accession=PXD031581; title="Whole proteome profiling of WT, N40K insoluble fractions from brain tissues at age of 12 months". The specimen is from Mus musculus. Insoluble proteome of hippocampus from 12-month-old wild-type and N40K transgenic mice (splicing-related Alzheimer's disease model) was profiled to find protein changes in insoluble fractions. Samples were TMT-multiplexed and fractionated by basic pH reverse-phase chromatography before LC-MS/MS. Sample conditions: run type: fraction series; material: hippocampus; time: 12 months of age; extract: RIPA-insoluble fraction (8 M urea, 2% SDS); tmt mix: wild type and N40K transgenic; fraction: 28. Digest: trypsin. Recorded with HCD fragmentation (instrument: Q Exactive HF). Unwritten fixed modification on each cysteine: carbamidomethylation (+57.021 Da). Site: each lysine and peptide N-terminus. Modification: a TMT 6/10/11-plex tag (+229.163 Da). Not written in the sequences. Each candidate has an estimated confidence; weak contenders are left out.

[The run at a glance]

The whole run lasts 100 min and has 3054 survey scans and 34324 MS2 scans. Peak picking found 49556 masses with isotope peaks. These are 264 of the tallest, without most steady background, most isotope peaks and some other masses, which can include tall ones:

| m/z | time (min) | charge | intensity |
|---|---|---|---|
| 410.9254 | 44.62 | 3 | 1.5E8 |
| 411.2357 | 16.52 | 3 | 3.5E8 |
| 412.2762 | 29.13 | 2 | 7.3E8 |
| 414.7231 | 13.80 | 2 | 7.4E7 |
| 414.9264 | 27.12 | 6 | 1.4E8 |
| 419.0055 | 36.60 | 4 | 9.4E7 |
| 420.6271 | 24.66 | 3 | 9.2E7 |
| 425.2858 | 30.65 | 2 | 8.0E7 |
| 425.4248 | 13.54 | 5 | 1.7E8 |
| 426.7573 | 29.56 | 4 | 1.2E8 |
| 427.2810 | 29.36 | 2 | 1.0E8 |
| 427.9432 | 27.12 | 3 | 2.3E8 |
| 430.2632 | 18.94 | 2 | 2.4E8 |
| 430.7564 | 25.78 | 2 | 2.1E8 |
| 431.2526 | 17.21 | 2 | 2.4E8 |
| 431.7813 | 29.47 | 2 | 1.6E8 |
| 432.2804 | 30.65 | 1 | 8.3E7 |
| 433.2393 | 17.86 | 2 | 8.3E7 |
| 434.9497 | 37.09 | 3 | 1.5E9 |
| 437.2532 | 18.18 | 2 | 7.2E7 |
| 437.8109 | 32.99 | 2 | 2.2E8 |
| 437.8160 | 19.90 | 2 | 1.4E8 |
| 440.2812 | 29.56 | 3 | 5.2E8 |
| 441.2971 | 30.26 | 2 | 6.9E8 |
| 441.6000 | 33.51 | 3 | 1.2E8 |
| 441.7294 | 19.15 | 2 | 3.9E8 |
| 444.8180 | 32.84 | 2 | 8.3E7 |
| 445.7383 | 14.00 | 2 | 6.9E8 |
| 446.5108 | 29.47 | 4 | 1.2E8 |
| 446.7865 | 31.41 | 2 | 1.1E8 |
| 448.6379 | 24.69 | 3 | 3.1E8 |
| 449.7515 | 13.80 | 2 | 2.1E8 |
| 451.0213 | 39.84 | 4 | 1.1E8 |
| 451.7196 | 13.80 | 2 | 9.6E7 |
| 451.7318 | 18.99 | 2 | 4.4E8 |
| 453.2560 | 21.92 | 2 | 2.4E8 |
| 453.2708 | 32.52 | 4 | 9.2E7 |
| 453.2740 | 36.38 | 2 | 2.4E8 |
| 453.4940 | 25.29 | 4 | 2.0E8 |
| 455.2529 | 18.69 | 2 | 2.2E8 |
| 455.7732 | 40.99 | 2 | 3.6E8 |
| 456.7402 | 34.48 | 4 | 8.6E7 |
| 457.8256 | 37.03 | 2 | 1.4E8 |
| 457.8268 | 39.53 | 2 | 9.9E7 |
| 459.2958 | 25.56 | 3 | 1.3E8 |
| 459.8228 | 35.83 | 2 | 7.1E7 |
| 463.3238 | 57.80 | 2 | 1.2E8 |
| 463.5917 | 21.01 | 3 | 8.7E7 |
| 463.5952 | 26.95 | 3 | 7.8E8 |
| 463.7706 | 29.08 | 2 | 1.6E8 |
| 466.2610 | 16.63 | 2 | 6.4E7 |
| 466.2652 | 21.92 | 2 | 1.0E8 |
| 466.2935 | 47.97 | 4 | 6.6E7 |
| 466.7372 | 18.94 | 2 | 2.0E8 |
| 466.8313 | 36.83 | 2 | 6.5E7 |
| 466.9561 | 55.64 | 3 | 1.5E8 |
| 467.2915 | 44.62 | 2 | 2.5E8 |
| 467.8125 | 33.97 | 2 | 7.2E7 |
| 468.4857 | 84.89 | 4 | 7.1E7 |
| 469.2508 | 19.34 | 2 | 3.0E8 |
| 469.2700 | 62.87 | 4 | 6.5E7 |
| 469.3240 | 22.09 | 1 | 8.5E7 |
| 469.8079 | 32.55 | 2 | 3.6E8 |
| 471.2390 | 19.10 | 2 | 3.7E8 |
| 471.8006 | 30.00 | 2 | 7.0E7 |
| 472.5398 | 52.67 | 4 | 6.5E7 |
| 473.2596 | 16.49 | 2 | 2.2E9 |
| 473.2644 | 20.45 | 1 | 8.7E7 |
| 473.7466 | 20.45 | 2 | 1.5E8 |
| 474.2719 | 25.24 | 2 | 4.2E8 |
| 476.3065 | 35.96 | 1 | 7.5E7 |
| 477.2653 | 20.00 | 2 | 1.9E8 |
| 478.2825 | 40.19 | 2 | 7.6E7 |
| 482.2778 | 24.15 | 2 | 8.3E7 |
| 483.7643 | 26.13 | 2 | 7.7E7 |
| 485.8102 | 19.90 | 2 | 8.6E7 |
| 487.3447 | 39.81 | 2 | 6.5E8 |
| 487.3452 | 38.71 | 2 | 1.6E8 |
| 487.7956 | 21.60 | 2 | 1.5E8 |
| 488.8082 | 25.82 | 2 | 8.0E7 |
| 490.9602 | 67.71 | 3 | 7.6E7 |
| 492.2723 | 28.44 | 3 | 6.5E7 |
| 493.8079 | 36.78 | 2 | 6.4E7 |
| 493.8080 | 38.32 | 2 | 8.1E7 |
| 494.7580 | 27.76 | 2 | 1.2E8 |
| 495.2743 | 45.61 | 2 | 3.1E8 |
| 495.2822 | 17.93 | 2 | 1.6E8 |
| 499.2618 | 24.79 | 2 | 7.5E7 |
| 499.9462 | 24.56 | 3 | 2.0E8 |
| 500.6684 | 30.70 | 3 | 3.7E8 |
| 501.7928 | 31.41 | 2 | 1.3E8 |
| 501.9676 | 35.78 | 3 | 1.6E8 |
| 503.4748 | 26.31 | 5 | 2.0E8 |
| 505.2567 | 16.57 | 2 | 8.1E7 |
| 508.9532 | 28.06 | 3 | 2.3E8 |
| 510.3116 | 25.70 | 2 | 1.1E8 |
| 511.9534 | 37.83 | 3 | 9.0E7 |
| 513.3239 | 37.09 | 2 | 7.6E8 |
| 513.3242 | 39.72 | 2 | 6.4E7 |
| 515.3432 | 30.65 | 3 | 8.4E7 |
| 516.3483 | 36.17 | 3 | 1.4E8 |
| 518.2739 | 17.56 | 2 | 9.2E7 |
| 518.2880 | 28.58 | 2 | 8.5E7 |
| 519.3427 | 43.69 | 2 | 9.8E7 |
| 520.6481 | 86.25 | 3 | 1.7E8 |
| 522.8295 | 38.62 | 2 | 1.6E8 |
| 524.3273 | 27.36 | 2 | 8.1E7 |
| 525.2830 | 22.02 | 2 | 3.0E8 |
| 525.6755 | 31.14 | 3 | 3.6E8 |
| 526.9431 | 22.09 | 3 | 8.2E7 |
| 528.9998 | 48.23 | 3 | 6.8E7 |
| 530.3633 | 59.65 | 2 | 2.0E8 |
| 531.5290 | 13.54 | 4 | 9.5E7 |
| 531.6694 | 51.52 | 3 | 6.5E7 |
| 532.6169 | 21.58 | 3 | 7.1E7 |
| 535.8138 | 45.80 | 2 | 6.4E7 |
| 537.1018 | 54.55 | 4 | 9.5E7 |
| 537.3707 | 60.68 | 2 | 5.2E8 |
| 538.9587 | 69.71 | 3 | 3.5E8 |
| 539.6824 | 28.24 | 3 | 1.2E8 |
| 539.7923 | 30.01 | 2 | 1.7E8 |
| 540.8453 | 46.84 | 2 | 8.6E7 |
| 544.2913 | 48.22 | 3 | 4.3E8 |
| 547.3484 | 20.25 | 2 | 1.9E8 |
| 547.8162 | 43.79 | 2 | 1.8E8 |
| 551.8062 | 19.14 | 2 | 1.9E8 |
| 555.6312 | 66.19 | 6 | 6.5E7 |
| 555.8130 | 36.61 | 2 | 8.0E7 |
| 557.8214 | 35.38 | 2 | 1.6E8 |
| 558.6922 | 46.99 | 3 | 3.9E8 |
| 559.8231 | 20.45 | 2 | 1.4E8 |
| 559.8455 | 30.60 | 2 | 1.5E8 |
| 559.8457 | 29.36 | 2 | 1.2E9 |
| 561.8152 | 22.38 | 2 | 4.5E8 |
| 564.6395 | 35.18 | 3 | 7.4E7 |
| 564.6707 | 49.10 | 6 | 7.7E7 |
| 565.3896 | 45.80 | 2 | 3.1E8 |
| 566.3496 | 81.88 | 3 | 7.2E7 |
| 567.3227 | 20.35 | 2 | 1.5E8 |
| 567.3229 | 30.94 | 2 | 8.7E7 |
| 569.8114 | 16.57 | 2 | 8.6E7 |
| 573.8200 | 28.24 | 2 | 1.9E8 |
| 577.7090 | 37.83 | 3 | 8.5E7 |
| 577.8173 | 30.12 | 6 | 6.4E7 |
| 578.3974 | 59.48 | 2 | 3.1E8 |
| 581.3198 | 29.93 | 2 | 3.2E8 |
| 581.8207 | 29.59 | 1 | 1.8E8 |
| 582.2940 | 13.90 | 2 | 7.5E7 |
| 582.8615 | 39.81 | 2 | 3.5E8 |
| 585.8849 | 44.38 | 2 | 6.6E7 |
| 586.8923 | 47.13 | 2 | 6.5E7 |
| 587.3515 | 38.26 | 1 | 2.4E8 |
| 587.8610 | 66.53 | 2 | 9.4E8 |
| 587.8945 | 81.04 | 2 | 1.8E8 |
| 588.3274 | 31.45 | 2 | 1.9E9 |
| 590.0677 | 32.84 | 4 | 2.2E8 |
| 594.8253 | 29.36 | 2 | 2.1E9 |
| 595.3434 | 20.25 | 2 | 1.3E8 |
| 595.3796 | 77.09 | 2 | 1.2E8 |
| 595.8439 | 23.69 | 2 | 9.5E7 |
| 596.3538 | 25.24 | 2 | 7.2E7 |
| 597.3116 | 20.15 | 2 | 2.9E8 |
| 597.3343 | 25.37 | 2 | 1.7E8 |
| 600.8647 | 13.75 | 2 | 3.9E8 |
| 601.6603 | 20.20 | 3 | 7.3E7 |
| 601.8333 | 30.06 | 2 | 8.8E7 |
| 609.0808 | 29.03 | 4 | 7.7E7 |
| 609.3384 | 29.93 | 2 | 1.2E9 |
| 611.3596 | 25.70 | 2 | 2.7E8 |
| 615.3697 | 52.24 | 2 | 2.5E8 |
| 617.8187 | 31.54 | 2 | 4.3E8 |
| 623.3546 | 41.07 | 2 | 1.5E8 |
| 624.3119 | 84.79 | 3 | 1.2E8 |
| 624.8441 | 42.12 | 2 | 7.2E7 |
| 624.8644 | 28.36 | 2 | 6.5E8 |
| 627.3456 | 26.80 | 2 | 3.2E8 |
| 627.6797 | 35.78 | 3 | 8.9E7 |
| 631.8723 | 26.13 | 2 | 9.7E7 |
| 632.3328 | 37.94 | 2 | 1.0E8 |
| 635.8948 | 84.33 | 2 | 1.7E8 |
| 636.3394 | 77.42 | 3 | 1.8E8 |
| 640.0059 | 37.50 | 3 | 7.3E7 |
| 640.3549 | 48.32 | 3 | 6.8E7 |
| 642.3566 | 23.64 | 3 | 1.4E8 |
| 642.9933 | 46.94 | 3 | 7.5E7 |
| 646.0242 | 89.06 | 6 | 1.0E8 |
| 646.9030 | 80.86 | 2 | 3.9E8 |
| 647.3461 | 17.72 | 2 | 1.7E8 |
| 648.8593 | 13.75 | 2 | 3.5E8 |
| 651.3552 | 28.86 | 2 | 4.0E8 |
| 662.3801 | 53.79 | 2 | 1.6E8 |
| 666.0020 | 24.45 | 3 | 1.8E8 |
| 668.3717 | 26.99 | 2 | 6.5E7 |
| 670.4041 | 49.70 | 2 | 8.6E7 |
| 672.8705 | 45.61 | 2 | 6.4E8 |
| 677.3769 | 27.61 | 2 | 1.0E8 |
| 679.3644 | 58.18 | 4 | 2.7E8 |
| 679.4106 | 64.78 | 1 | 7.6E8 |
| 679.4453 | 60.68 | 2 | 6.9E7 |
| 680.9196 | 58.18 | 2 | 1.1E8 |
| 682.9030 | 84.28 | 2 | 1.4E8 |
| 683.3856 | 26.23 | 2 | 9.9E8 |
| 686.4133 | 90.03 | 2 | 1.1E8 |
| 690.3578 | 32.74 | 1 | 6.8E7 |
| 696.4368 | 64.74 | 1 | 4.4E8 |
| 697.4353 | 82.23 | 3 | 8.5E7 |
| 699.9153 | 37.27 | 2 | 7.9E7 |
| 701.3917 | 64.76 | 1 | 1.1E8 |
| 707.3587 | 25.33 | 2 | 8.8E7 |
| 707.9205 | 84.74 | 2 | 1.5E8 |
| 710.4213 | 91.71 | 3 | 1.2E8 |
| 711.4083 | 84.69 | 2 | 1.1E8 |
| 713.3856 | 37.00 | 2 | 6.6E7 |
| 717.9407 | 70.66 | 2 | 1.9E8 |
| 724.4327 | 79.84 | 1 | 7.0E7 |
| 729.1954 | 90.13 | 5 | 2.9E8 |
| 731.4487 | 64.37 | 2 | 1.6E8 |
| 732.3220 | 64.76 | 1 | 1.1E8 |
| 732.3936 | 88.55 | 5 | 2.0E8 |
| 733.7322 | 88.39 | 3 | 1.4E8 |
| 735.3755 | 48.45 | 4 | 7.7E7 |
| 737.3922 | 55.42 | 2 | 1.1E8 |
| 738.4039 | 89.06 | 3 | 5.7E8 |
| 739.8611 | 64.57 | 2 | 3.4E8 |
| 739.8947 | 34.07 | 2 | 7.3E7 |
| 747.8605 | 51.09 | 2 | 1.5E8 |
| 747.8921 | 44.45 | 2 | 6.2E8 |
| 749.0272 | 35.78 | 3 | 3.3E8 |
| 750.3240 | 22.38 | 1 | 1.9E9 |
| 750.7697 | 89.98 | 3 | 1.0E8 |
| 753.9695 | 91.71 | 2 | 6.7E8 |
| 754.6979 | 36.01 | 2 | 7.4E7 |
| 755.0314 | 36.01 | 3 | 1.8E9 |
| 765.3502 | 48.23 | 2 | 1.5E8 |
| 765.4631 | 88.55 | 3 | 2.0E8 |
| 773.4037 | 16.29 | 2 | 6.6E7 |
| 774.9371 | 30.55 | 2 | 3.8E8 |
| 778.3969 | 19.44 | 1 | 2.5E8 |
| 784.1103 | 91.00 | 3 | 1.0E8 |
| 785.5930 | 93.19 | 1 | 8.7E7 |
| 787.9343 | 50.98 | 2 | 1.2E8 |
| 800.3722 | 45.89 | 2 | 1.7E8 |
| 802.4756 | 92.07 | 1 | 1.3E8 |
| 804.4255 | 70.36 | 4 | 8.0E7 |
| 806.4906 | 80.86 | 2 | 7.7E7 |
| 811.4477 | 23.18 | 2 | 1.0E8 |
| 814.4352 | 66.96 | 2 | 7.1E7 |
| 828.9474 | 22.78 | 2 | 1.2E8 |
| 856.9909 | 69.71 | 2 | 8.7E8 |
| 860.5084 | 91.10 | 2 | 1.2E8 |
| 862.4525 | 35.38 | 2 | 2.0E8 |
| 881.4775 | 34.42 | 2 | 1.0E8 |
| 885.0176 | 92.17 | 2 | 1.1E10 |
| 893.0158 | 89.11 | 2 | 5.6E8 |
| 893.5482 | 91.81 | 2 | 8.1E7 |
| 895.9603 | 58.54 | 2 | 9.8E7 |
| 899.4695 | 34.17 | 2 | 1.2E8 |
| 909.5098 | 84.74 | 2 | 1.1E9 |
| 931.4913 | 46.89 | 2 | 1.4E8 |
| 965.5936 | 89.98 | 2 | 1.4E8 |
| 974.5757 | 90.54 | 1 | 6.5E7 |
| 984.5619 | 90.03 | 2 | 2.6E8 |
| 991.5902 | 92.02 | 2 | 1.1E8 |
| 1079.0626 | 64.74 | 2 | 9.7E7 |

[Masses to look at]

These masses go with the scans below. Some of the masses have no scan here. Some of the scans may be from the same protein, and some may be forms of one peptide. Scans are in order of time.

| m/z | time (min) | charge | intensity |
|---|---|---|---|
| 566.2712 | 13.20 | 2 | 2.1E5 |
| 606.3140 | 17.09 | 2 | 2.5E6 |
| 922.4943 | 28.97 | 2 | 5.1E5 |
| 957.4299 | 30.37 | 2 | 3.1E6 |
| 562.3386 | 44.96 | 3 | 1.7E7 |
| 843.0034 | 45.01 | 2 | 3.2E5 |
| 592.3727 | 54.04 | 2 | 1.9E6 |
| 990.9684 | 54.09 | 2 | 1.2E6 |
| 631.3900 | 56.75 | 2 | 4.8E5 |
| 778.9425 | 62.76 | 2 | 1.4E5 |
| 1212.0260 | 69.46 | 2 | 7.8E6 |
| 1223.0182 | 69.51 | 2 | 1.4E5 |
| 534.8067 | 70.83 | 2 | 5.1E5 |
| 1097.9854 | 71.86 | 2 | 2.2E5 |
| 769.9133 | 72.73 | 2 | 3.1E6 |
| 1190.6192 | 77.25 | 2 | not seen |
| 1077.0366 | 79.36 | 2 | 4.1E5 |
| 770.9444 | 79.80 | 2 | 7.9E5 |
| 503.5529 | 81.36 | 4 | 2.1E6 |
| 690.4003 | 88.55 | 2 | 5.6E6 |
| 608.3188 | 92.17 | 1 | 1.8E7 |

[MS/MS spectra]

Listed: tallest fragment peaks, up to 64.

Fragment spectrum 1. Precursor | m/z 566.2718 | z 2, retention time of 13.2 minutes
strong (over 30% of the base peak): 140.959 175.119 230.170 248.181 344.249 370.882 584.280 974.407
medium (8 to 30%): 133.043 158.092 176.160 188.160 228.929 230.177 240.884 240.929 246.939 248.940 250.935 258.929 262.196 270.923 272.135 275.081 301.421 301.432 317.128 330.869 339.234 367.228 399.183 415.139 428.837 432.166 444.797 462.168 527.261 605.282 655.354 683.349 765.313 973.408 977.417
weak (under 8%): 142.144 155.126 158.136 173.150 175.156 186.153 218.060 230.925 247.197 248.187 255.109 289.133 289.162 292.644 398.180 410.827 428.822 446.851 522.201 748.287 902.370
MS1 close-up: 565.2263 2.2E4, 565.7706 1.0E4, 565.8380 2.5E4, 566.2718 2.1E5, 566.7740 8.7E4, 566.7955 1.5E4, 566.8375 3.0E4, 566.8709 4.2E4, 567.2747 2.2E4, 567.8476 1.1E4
Likeliest peptide: HCGVCNR - secure
Ion assignments:
133.043  imm(C(cam))
158.092  y1-17
175.119  y1
230.170  tag ion
272.135  y2-17
289.162  y2
317.128  CGV internal
339.234  a1
367.228  b1
432.166  y3-17
527.261  b2
584.280  b3
605.282  y5
655.354  a4
683.349  b4
748.287  y6-17
765.313  y6

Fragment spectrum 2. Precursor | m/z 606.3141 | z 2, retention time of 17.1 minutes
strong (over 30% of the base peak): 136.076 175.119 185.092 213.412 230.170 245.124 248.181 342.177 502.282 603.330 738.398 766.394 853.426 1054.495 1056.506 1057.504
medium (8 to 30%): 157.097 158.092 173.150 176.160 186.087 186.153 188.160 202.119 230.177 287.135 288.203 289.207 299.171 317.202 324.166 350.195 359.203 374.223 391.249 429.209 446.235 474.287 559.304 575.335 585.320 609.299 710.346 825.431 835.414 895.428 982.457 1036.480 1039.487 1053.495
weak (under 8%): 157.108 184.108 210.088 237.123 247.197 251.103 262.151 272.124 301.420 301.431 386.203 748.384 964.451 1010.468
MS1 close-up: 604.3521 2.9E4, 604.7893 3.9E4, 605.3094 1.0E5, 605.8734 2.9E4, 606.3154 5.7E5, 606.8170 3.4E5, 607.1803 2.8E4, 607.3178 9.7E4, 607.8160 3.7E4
Likeliest peptide: SGQTYSPSR - secure
Ion assignments:
136.076  imm(Y)
157.097  SP-28 internal
157.108  y1-18
158.092  y1-17
175.119  y1
185.092  SP internal
186.087  GQ internal
230.170  tag ion
245.124  y2-17
251.103  YS internal
262.151  y2
272.124  SPS internal
287.135  GQT internal
289.207  a1
317.202  b1
342.177  y3-17
359.203  y3
374.223  b2
429.209  y4-17
446.235  y4
474.287  a3
502.282  b3
575.335  a4
585.320  b4-18
603.330  b4
609.299  y5
710.346  y6
738.398  a5
748.384  b5-18
766.394  b5
825.431  a6
835.414  b6-18
853.426  b6
895.428  y8

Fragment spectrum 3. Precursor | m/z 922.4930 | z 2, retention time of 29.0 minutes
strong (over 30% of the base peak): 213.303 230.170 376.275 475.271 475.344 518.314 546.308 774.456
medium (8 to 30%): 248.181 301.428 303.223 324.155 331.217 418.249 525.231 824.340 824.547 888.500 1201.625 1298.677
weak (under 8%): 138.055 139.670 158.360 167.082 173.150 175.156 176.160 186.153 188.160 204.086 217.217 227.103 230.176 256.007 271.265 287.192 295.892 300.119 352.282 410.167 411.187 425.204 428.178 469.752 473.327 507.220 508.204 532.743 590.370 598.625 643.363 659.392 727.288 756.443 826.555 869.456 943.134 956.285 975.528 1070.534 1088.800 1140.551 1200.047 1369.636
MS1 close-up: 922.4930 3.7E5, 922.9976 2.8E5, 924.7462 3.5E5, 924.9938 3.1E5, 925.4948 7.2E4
Likeliest peptide: TSGAPPESNPSDVK - secure
Ion assignments:
227.103  PE internal
230.170  tag ion
300.119  PSD internal
303.223  a1
324.155  PPE internal
331.217  b1
376.275  y1
411.187  PPES internal
418.249  b2
428.178  PESN internal
475.271  b3
475.344  y2
518.314  a4
525.231  PPESN internal
546.308  b4
590.370  y3
643.363  b5
659.392  y4-18
756.443  y5-18
774.456  y5
869.456  b7
888.500  y6
975.528  y7
1070.534  b9
1201.625  y9
1298.677  y10
1369.636  b12

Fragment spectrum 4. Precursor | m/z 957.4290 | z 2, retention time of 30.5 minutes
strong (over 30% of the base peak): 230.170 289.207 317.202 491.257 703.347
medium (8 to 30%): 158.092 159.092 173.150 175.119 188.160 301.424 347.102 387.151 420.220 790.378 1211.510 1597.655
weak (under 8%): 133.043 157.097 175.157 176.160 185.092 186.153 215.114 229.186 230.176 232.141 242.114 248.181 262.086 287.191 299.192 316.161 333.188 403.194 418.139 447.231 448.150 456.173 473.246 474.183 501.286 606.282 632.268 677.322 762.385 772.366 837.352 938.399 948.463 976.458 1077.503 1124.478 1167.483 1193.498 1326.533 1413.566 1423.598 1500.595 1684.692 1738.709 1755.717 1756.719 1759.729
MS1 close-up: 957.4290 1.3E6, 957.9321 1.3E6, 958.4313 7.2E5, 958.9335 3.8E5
Likeliest peptide: SPSSDSWTCADASTGR - secure
Ion assignments:
133.043  imm(C(cam))
157.097  PS-28 internal
158.092  y1-17
159.092  imm(W)
175.119  y1
185.092  PS internal
215.114  y2-17
230.170  tag ion
232.141  y2
262.086  TC internal
289.207  a1
316.161  y3-17
317.202  b1
333.188  y3
347.102  CAD internal
387.151  PSSD internal
403.194  y4-17
418.139  CADA internal
420.220  y4
448.150  TCAD internal
473.246  y5-18
474.183  PSSDS internal
491.257  y5
501.286  b3
606.282  y6
677.322  y7
703.347  b5
762.385  a6
772.366  b6-18
790.378  b6
837.352  y8
938.399  y9
948.463  a7
976.458  b7
1077.503  b8
1124.478  y10
1193.498  y11-18
1211.510  y11
1326.533  y12
1413.566  y13
1423.598  b11
1500.595  y14
1597.655  y15

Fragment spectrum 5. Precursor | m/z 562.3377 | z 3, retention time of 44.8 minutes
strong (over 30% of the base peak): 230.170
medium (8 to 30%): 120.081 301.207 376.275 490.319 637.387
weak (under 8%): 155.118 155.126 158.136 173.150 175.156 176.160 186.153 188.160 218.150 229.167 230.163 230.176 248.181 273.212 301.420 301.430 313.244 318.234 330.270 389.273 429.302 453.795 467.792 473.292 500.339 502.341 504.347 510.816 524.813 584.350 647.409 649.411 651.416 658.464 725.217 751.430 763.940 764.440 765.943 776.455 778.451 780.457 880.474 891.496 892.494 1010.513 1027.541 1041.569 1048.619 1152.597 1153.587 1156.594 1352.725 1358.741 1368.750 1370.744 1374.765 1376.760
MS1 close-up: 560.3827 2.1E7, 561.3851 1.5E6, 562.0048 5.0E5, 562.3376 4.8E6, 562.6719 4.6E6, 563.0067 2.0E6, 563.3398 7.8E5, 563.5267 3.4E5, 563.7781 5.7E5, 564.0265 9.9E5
Likeliest peptide: AKFENFNK - secure
Ion assignments:
120.081  imm(F)
230.170  tag ion
273.212  a1
301.207  b1
376.275  y1
467.792  b4^2+
473.292  y2-17
490.319  y2
524.813  b5^2+
637.387  y3
658.464  b2
751.430  y4
880.474  y5
1010.513  y6-17
1027.541  y6
1048.619  b5

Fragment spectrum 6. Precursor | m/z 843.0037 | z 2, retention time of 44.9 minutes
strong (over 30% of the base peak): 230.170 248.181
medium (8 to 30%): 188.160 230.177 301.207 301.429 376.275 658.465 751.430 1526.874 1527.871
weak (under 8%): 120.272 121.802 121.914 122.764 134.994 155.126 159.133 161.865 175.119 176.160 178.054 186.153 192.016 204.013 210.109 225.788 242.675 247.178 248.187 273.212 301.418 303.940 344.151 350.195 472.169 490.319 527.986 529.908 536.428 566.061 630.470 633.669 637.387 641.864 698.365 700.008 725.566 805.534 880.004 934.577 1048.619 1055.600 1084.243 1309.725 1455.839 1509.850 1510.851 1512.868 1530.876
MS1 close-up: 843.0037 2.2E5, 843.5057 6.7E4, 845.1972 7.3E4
The same neutral mass as scan 5, at another charge and at about the same time. The peaks in common include that scan's b1, b2, b5, y1, y2, y3 and y4.
Likeliest peptide: AKFENFNK - secure
Ion assignments:
230.170  tag ion
273.212  a1
301.207  b1
376.275  y1
490.319  y2
630.470  a2
637.387  y3
658.465  b2
751.430  y4
805.534  b3
934.577  b4
1048.619  b5
1309.725  b7

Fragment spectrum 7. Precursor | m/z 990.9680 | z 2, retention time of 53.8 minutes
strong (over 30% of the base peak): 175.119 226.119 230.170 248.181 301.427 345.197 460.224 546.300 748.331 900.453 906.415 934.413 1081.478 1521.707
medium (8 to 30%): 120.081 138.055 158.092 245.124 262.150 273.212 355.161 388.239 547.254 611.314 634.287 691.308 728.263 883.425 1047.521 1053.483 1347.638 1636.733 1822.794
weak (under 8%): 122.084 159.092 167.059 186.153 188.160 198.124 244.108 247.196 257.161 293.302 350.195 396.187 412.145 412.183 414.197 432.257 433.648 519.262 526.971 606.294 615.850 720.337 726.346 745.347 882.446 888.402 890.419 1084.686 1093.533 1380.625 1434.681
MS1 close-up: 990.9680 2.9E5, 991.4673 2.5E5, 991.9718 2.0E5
Likeliest peptide: DDSSGGWFPQEGGGISR - secure
Ion assignments:
120.081  imm(F)
158.092  y1-17
159.092  imm(W)
175.119  y1
198.124  PQ-28 internal
226.119  PQ internal
230.170  tag ion
244.108  GW internal
245.124  y2-17
262.150  y2
345.197  b1
355.161  PQE internal
412.183  PQEG internal
432.257  y4
460.224  b2
519.262  a3
546.300  y6
547.254  b3
606.294  a4
634.287  b4
691.308  b5
720.337  a6
748.331  b6
882.446  y9-18
883.425  y9-17
900.453  y9
906.415  a7
934.413  b7
1047.521  y10
1053.483  a8
1081.478  b8
1347.638  y13
1434.681  y14
1521.707  y15
1636.733  y16

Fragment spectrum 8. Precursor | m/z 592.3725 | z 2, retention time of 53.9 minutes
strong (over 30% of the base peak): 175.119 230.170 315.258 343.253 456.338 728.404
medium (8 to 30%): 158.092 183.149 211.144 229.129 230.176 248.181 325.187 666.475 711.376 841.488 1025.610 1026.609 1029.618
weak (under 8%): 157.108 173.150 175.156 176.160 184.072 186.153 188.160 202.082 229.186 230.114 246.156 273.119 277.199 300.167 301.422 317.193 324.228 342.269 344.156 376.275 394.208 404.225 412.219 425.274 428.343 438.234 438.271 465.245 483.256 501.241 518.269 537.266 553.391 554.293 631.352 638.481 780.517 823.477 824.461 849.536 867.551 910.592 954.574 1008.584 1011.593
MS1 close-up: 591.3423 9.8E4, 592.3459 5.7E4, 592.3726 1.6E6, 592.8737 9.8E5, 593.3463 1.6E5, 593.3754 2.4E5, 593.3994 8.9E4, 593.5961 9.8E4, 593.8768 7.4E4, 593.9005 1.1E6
Likeliest peptide: ILPLNSAAR - secure
Ion assignments:
157.108  y1-18
158.092  y1-17
175.119  y1
183.149  LP-28 internal
184.072  NS-18 internal
202.082  NS internal
211.144  LP internal
229.129  y2-17
230.114  SAA internal
230.170  tag ion
246.156  y2
273.119  NSA internal
300.167  y3-17
315.258  a1
317.193  y3
324.228  LPL internal
325.187  PLN internal
343.253  b1
344.156  NSAA internal
404.225  y4
412.219  PLNS internal
428.343  a2
438.271  LPLN internal
456.338  b2
483.256  PLNSA internal
501.241  y5-17
518.269  y5
553.391  b3
554.293  PLNSAA internal
631.352  y6
638.481  a4
666.475  b4
711.376  y7-17
728.404  y7
780.517  b5
823.477  y8-18
824.461  y8-17
841.488  y8
849.536  b6-18
867.551  b6

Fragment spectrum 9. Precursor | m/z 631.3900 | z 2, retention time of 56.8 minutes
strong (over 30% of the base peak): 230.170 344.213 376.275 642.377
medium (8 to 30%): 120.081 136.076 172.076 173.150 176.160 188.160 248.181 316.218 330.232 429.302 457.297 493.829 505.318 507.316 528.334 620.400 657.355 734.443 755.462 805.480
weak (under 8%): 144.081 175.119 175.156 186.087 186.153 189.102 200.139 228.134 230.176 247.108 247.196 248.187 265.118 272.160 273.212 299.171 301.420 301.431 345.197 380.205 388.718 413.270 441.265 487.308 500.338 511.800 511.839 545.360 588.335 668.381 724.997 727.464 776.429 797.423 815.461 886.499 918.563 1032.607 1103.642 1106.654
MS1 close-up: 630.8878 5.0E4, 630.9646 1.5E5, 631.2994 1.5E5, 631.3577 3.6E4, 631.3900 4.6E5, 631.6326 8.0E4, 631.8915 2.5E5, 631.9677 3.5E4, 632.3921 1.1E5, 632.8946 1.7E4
Likeliest peptide: NIANIMK - secure
Ion assignments:
186.087  AN internal
200.139  NI-28 internal
228.134  NI internal
230.170  tag ion
299.171  IAN internal
316.218  a1
344.213  b1
376.275  y1
429.302  a2
457.297  b2
500.338  a3
507.316  y2
528.334  b3
620.400  y3
642.377  b4
727.464  a5
734.443  y4
755.462  b5
805.480  y5
886.499  b6
918.563  y6

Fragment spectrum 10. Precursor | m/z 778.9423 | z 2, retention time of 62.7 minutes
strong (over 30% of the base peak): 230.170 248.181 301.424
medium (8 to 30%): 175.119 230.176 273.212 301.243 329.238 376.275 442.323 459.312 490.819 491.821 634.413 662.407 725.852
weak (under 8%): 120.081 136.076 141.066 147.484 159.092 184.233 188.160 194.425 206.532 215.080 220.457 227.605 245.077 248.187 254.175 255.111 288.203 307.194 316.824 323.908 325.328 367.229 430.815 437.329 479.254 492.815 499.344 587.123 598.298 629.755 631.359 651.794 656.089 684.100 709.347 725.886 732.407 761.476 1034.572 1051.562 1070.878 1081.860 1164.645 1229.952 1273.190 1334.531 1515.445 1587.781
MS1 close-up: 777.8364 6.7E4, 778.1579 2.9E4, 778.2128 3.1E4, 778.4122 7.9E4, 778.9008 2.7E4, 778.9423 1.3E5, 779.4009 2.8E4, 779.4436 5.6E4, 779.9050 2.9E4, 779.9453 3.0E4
Likeliest peptide: VLGYVTGDM[Oxidation]K - secure
Ion assignments:
136.076  imm(Y)
230.170  tag ion
301.243  a1
329.238  b1
376.275  y1
442.323  b2
459.312  y2-64
499.344  b3
631.359  y4-64
634.413  a4
662.407  b4
732.407  y5-64
761.476  b5
1034.572  b8
1051.562  y8-64
1164.645  y9-64

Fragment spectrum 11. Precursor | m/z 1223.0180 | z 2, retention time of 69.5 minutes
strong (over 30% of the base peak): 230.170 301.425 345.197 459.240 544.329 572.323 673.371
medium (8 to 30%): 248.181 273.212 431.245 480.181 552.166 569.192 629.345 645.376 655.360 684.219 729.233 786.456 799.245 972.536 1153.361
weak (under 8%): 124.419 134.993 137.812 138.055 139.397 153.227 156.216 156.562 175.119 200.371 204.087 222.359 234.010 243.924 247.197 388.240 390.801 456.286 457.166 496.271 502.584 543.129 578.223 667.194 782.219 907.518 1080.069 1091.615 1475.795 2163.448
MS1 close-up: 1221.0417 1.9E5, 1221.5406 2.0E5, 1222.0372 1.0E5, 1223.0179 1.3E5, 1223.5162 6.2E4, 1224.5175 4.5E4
Likeliest peptide: DNLTLWTSDQQDDDGGEGNN plus a sodium ion in place of a proton (+21.982 Da), site not determined - uncertain
Ion assignments:
230.170  tag ion
345.197  b1
431.245  a2
459.240  b2
544.329  a3
552.166  y6-17
569.192  y6
572.323  b3
645.376  a4
655.360  b4-18
667.194  y7-17
673.371  b4
684.219  y7
782.219  y8-17
786.456  b5
799.245  y8
972.536  b6
1153.361  y11-17

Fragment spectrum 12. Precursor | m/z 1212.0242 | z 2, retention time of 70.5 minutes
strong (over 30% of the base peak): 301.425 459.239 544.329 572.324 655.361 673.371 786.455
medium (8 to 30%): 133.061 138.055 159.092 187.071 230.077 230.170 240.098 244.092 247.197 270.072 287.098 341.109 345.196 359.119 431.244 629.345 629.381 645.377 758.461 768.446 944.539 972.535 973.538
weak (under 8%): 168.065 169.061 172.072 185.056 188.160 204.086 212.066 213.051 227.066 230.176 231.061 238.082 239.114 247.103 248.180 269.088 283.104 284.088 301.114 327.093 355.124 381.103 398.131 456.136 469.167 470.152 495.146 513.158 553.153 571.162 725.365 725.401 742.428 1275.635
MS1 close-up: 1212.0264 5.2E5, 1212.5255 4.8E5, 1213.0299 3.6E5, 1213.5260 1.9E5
Likeliest peptide: DNLTLWTSDQQDDDGGEGNN - probable
Ion assignments:
133.061  y1
159.092  imm(W)
169.061  GE-18 internal
172.072  GN internal
187.071  GE internal
230.077  y2-17
230.170  tag ion
231.061  DD internal
244.092  DQ internal
247.103  y2
283.104  EGN-18 internal
287.098  y3-17
301.114  EGN internal
345.196  b1
359.119  QDD internal
431.244  a2
459.239  b2
544.329  a3
572.324  b3
645.377  a4
655.361  b4-18
673.371  b4
758.461  a5
768.446  b5-18
786.455  b5
944.539  a6
972.535  b6
1275.635  b9

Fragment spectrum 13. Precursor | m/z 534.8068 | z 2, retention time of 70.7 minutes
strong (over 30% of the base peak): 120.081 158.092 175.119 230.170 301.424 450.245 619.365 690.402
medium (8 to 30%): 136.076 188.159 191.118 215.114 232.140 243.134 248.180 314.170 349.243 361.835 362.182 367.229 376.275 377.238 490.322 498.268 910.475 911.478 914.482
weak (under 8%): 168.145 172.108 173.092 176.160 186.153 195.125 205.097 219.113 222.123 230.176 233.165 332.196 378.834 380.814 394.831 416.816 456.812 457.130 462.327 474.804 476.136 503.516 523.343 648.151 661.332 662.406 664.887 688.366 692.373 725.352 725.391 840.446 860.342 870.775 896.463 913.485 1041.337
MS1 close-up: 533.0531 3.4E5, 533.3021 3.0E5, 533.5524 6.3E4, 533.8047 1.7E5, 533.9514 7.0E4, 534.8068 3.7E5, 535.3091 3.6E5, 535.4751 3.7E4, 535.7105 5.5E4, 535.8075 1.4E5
Likeliest peptide: FLEAFGR - secure
Ion assignments:
120.081  imm(F)
158.092  y1-17
175.119  y1
191.118  AF-28 internal
205.097  FG internal
215.114  y2-17
219.113  AF internal
230.170  tag ion
232.140  y2
243.134  LE internal
314.170  LEA internal
349.243  a1
362.182  y3-17
377.238  b1
450.245  y4
462.327  a2
490.322  b2
619.365  b3
662.406  a4
690.402  b4
692.373  y6

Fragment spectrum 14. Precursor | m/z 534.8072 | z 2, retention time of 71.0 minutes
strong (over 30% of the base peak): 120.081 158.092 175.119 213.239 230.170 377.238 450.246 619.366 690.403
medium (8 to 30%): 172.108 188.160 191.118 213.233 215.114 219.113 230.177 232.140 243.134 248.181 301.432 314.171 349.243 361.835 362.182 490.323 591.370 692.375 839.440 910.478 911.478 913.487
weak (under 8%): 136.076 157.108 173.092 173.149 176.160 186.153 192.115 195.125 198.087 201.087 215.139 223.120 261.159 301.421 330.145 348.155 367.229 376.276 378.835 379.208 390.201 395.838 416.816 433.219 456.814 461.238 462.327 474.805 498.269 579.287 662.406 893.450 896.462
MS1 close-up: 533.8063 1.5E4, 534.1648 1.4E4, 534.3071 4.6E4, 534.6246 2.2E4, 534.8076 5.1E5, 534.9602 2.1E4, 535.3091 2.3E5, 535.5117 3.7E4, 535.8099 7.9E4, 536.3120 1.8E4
Same precursor as scan 13 and at about the same time. The peaks in common include that scan's b1, b2, b3, b4, y1, y2, y4 and y6.
Likeliest peptide: FLEAFGR - secure
Ion assignments:
120.081  imm(F)
157.108  y1-18
158.092  y1-17
173.092  EA-28 internal
175.119  y1
191.118  AF-28 internal
201.087  EA internal
215.114  y2-17
215.139  LE-28 internal
219.113  AF internal
230.170  tag ion
232.140  y2
243.134  LE internal
314.171  LEA internal
330.145  EAF-18 internal
348.155  EAF internal
349.243  a1
362.182  y3-17
377.238  b1
379.208  y3
433.219  y4-17
450.246  y4
461.238  LEAF internal
462.327  a2
490.323  b2
579.287  y5
591.370  a3
619.366  b3
662.406  a4
690.403  b4
692.375  y6

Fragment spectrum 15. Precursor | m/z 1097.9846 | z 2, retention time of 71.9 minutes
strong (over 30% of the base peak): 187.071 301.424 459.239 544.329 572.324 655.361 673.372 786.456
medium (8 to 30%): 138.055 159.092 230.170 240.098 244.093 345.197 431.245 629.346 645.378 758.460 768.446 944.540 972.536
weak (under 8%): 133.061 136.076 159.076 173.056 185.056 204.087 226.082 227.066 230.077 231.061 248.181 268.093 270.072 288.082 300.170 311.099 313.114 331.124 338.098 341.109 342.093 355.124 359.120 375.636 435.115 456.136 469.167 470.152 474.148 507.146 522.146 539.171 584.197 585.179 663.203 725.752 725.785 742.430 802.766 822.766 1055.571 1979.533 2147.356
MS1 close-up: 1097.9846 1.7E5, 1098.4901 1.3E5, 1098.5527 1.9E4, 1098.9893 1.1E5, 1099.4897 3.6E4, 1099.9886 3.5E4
Compared with scan 12, this peptide measures about 228.08 Da lighter. The peaks in common include scan 12's b1, b2, b3, b4, b5 and b6.
Likeliest peptide: DNLTLWTSDQQDDDGGEG - probable
Ion assignments:
159.092  imm(W)
173.056  DG internal
187.071  y2-18
230.077  DGG internal
230.170  tag ion
231.061  DD internal
244.093  y3-18
288.082  DDG internal
300.170  LW internal
313.114  SDQ-18 internal
331.124  SDQ internal
345.197  b1
359.120  QDD internal
431.245  a2
459.239  b2
474.148  QDDD internal
544.329  a3
572.324  b3
645.378  a4
655.361  b4-18
673.372  b4
758.460  a5
768.446  b5-18
786.456  b5
944.540  a6
972.536  b6
1055.571  b7-18

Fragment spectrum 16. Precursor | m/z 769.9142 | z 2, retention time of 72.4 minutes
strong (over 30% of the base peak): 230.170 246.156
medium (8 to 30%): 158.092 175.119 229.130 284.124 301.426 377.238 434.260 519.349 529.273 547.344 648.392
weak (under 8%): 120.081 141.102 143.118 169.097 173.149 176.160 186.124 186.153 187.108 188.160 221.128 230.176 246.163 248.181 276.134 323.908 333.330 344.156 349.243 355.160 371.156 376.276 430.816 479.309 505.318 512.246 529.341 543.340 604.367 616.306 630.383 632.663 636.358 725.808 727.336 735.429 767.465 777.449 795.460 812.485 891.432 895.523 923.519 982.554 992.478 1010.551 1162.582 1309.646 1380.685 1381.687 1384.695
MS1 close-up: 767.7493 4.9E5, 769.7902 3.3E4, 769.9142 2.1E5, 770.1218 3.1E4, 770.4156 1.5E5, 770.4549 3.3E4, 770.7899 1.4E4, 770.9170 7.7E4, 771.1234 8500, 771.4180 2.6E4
Likeliest peptide: FGLTFQSPADAR - secure
Ion assignments:
120.081  imm(F)
141.102  PA-28 internal
158.092  y1-17
169.097  PA internal
175.119  y1
229.130  y2-17
230.170  tag ion
246.156  y2
276.134  FQ internal
284.124  PAD internal
344.156  y3-17
349.243  a1
355.160  PADA internal
371.156  SPAD internal
377.238  b1
434.260  b2
512.246  y5-17
519.349  a3
529.273  y5
547.344  b3
616.306  y6
630.383  b4-18
648.392  b4
727.336  y7-17
767.465  a5
777.449  b5-18
795.460  b5
891.432  y8
895.523  a6
923.519  b6
982.554  a7
992.478  y9
1010.551  b7
1162.582  y11

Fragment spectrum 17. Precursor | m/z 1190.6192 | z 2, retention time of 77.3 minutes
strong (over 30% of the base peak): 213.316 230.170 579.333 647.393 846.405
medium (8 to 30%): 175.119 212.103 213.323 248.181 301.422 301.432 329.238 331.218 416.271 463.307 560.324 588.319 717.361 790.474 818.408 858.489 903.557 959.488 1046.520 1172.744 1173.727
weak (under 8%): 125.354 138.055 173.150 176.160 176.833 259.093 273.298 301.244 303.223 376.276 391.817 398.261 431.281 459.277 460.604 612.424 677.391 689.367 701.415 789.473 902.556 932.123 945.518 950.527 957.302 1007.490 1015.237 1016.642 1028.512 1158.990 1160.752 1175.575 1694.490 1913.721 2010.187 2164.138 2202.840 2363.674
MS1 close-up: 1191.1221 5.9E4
Likeliest peptide: TQEEEISFLESPNPSSK - secure
Ion assignments:
230.170  tag ion
303.223  a1
331.218  b1
376.276  y1
431.281  a2
459.277  b2
463.307  y2
560.324  a3
588.319  b3
647.393  y4
689.367  a4
717.361  b4
818.408  a5
846.405  b5
858.489  y6
945.518  y7
959.488  b6
1028.512  b7-18
1046.520  b7
1175.575  b8-18

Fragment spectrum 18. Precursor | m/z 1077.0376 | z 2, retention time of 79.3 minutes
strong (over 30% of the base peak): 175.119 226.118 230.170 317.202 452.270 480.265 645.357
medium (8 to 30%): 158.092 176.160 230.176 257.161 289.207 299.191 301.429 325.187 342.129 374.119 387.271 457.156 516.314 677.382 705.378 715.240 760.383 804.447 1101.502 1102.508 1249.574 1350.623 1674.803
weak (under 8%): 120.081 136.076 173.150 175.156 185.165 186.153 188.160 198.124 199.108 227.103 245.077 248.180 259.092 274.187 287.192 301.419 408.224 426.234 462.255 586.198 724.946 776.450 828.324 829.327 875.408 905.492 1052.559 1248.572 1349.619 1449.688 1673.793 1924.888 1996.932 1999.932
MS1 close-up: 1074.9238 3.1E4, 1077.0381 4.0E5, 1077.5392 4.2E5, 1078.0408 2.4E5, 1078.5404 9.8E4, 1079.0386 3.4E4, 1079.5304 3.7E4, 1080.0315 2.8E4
Likeliest peptide: SYPQVTFPEDDEEIVR - secure
Ion assignments:
120.081  imm(F)
136.076  imm(Y)
158.092  y1-17
175.119  y1
198.124  PQ-28 internal
199.108  PE-28 internal
226.118  PQ internal
227.103  PE internal
230.170  tag ion
245.077  ED internal
257.161  y2-17
259.092  EE internal
274.187  y2
289.207  a1
317.202  b1
325.187  PQV internal
342.129  PED internal
374.119  DEE internal
387.271  y3
426.234  PQVT internal
452.270  a2
457.156  PEDD internal
462.255  b2-18
480.265  b2
516.314  y4
586.198  PEDDE internal
645.357  y5
677.382  a4
705.378  b4
715.240  PEDDEE internal
760.383  y6
776.450  a5
804.447  b5
875.408  y7
905.492  b6
1052.559  b7
1101.502  y9
1102.508  y9 isotope
1248.572  y10
1349.619  y11
1673.793  y14

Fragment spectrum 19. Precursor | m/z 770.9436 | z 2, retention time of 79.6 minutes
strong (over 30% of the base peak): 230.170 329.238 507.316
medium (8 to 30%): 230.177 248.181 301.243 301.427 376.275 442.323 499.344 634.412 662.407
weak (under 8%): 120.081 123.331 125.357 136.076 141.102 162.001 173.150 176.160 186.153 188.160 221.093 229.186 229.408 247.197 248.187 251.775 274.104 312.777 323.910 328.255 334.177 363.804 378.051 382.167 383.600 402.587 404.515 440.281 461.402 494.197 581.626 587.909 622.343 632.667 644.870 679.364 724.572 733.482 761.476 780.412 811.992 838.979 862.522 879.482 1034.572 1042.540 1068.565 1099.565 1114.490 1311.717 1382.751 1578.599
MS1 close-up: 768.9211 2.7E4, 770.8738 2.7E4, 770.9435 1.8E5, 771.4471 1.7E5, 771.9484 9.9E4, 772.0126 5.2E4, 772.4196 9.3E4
Relative to scan 10, this peptide measures about 16.00 Da lighter. The peaks in common include scan 10's b1, b2, b3, b4, b5, b8 and y1.
Likeliest peptide: VLGYVTGDMK - secure
Ion assignments:
136.076  imm(Y)
221.093  GY internal
230.170  tag ion
274.104  TGD internal
301.243  a1
329.238  b1
334.177  LGY internal
376.275  y1
442.323  b2
499.344  b3
507.316  y2
622.343  y3
634.412  a4
662.407  b4
679.364  y4
733.482  a5
761.476  b5
780.412  y5
862.522  b6
879.482  y6
1034.572  b8
1042.540  y7
1099.565  y8

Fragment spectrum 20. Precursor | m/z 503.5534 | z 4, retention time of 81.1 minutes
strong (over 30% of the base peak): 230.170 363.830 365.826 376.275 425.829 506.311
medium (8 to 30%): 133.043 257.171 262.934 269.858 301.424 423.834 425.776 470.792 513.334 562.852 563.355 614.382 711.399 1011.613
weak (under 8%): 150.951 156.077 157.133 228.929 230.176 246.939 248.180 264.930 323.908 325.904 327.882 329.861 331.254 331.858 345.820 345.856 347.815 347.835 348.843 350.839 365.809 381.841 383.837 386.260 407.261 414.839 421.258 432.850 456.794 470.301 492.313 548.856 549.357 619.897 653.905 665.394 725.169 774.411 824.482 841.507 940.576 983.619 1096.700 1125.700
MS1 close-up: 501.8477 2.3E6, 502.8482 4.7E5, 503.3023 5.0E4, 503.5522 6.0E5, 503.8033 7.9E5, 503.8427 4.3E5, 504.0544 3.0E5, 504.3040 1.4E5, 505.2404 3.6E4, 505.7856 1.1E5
Likeliest peptide: ERVNLVAILCTHK - secure
Ion assignments:
133.043  imm(C(cam))
230.170  tag ion
257.171  y2^2+
376.275  y1
421.258  b5^2+
470.792  b6^2+
506.311  b7^2+
513.334  y2
562.852  b8^2+
563.355  b8^2+ isotope
614.382  b3
711.399  b4-17
774.411  y4
824.482  b5-17
841.507  b5
940.576  b6
983.619  a7
1011.613  b7

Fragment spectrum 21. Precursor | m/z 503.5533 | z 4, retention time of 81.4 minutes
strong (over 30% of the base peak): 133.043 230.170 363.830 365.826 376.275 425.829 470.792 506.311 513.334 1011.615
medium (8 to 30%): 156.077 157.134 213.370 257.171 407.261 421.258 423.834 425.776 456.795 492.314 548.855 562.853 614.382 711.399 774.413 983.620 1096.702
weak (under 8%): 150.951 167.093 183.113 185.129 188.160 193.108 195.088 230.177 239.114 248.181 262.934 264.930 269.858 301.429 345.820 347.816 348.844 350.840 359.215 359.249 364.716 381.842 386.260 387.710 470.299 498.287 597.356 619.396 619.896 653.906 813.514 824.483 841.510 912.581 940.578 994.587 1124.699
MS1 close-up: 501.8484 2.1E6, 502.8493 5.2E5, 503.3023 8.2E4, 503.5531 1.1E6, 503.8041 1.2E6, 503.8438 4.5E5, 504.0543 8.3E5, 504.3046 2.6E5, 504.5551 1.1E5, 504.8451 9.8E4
The same precursor as scan 20 and at about the same time. The peaks in common include that scan's b6^2+, b7, b7^2+, b8^2+, y1, y2, y2^2+ and y4.
Likeliest peptide: ERVNLVAILCTHK - secure
Ion assignments:
133.043  imm(C(cam))
157.134  AI-28 internal
185.129  AI internal
230.170  tag ion
239.114  TH internal
257.171  y2^2+
359.215  b1
359.249  y1-17
364.716  b4^2+
376.275  y1
387.710  y4^2+
421.258  b5^2+
470.792  b6^2+
498.287  b2-17
506.311  b7^2+
513.334  y2
562.853  b8^2+
597.356  b3-17
614.382  b3
619.396  b9^2+
619.896  b9^2+ isotope
711.399  b4-17
774.413  y4
813.514  a5
824.483  b5-17
841.510  b5
912.581  a6
940.578  b6
983.620  a7
994.587  b7-17
1011.615  b7
1096.702  a8
1124.699  b8

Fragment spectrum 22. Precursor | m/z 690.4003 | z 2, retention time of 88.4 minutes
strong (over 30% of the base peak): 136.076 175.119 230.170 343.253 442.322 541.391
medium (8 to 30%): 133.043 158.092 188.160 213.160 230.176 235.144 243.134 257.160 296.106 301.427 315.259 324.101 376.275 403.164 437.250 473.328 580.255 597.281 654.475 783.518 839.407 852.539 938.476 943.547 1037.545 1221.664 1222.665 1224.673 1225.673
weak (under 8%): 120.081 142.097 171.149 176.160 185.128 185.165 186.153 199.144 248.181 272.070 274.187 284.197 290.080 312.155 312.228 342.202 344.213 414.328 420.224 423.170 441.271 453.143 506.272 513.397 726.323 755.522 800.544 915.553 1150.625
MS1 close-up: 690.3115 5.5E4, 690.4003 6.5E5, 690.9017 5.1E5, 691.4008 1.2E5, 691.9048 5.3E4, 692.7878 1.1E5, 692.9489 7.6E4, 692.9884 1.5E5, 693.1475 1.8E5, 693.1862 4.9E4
Likeliest peptide: LVVLECYVR - secure
Ion assignments:
133.043  imm(C(cam))
136.076  imm(Y)
158.092  y1-17
171.149  VV-28 internal
175.119  y1
185.165  VL-28 internal
199.144  VV internal
213.160  VL internal
230.170  tag ion
243.134  LE internal
257.160  y2-17
272.070  EC-18 internal
274.187  y2
290.080  EC internal
296.106  CY-28 internal
312.228  VVL internal
315.259  a1
324.101  CY internal
342.202  VLE internal
343.253  b1
403.164  LEC internal
414.328  a2
420.224  y3-17
423.170  CYV internal
437.250  y3
441.271  VVLE internal
442.322  b2
453.143  ECY internal
513.397  a3
541.391  b3
580.255  y4-17
597.281  y4
654.475  b4
726.323  y5
755.522  a5
783.518  b5
839.407  y6
915.553  a6
938.476  y7
943.547  b6
1037.545  y8

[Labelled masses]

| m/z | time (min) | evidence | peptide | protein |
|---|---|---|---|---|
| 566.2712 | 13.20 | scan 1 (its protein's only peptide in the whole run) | HCGVCNR | Zdhhc17 (rests on one peptide) |
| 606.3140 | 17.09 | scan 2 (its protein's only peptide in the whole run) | SGQTYSPSR | Wrnip1 (rests on one peptide) |
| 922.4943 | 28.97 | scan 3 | TSGAPPESNPSDVK | Nfasc |
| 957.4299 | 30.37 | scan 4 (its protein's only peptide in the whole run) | SPSSDSWTCADASTGR | Arfgap1 (rests on one peptide) |
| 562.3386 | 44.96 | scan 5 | AKFENFNK | Nfasc |
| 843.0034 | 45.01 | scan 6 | AKFENFNK | Nfasc |
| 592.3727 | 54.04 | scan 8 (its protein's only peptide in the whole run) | ILPLNSAAR | Tmem150c (rests on one peptide) |
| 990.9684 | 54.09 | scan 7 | DDSSGGWFPQEGGGISR | Spred2 |
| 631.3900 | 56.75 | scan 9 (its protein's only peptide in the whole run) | NIANIMK | Eri3 (rests on one peptide) |
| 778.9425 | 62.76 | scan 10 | VLGYVTGDM[Oxidation]K | Slc14a1 |
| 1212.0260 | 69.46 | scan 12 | DNLTLWTSDQQDDDGGEGNN | Ywhag |
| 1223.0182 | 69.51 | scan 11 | DNLTLWTSDQQDDDGGEGNN + a sodium ion in place of a proton (+21.982 Da) (site open) (only a guess) | Ywhag, if the peptide is right |
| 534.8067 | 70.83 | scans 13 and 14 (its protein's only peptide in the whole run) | FLEAFGR | Uhmk1 (rests on one peptide) |
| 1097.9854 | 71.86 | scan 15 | DNLTLWTSDQQDDDGGEG | Ywhag |
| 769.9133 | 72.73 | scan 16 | FGLTFQSPADAR | Spred2 (or a close relative) |
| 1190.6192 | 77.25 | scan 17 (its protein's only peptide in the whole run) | TQEEEISFLESPNPSSK | Sel1l (rests on one peptide) |
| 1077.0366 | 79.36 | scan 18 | SYPQVTFPEDDEEIVR | Spred2 |
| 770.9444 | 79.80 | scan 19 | VLGYVTGDMK | Slc14a1 |
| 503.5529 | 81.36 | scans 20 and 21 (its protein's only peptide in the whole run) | ERVNLVAILCTHK | Pnkd (rests on one peptide) |
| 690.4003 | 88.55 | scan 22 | LVVLECYVR | Spred2 |
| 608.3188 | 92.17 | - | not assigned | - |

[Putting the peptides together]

- Scans 3, 5 and 6: 2 peptides of Neurofascin (Nfasc, Q810U3). These scans cover residues 292-299 and 722-735 of its 1240 residues.
- Scans 7, 16, 18 and 22: 4 peptides of Sprouty-related, EVH1 domain-containing protein 2 (Spred2, Q924S7). These scans cover residues 24-40, 68-76, 98-109 and 197-212 of its 410 residues. 1 of the peptides could also come from a close relative.
- Scans 12 and 15: 2 peptides of 14-3-3 protein gamma (Ywhag, P61982). These scans cover residues 228-247 of its 247 residues. Scan 11 may belong here too.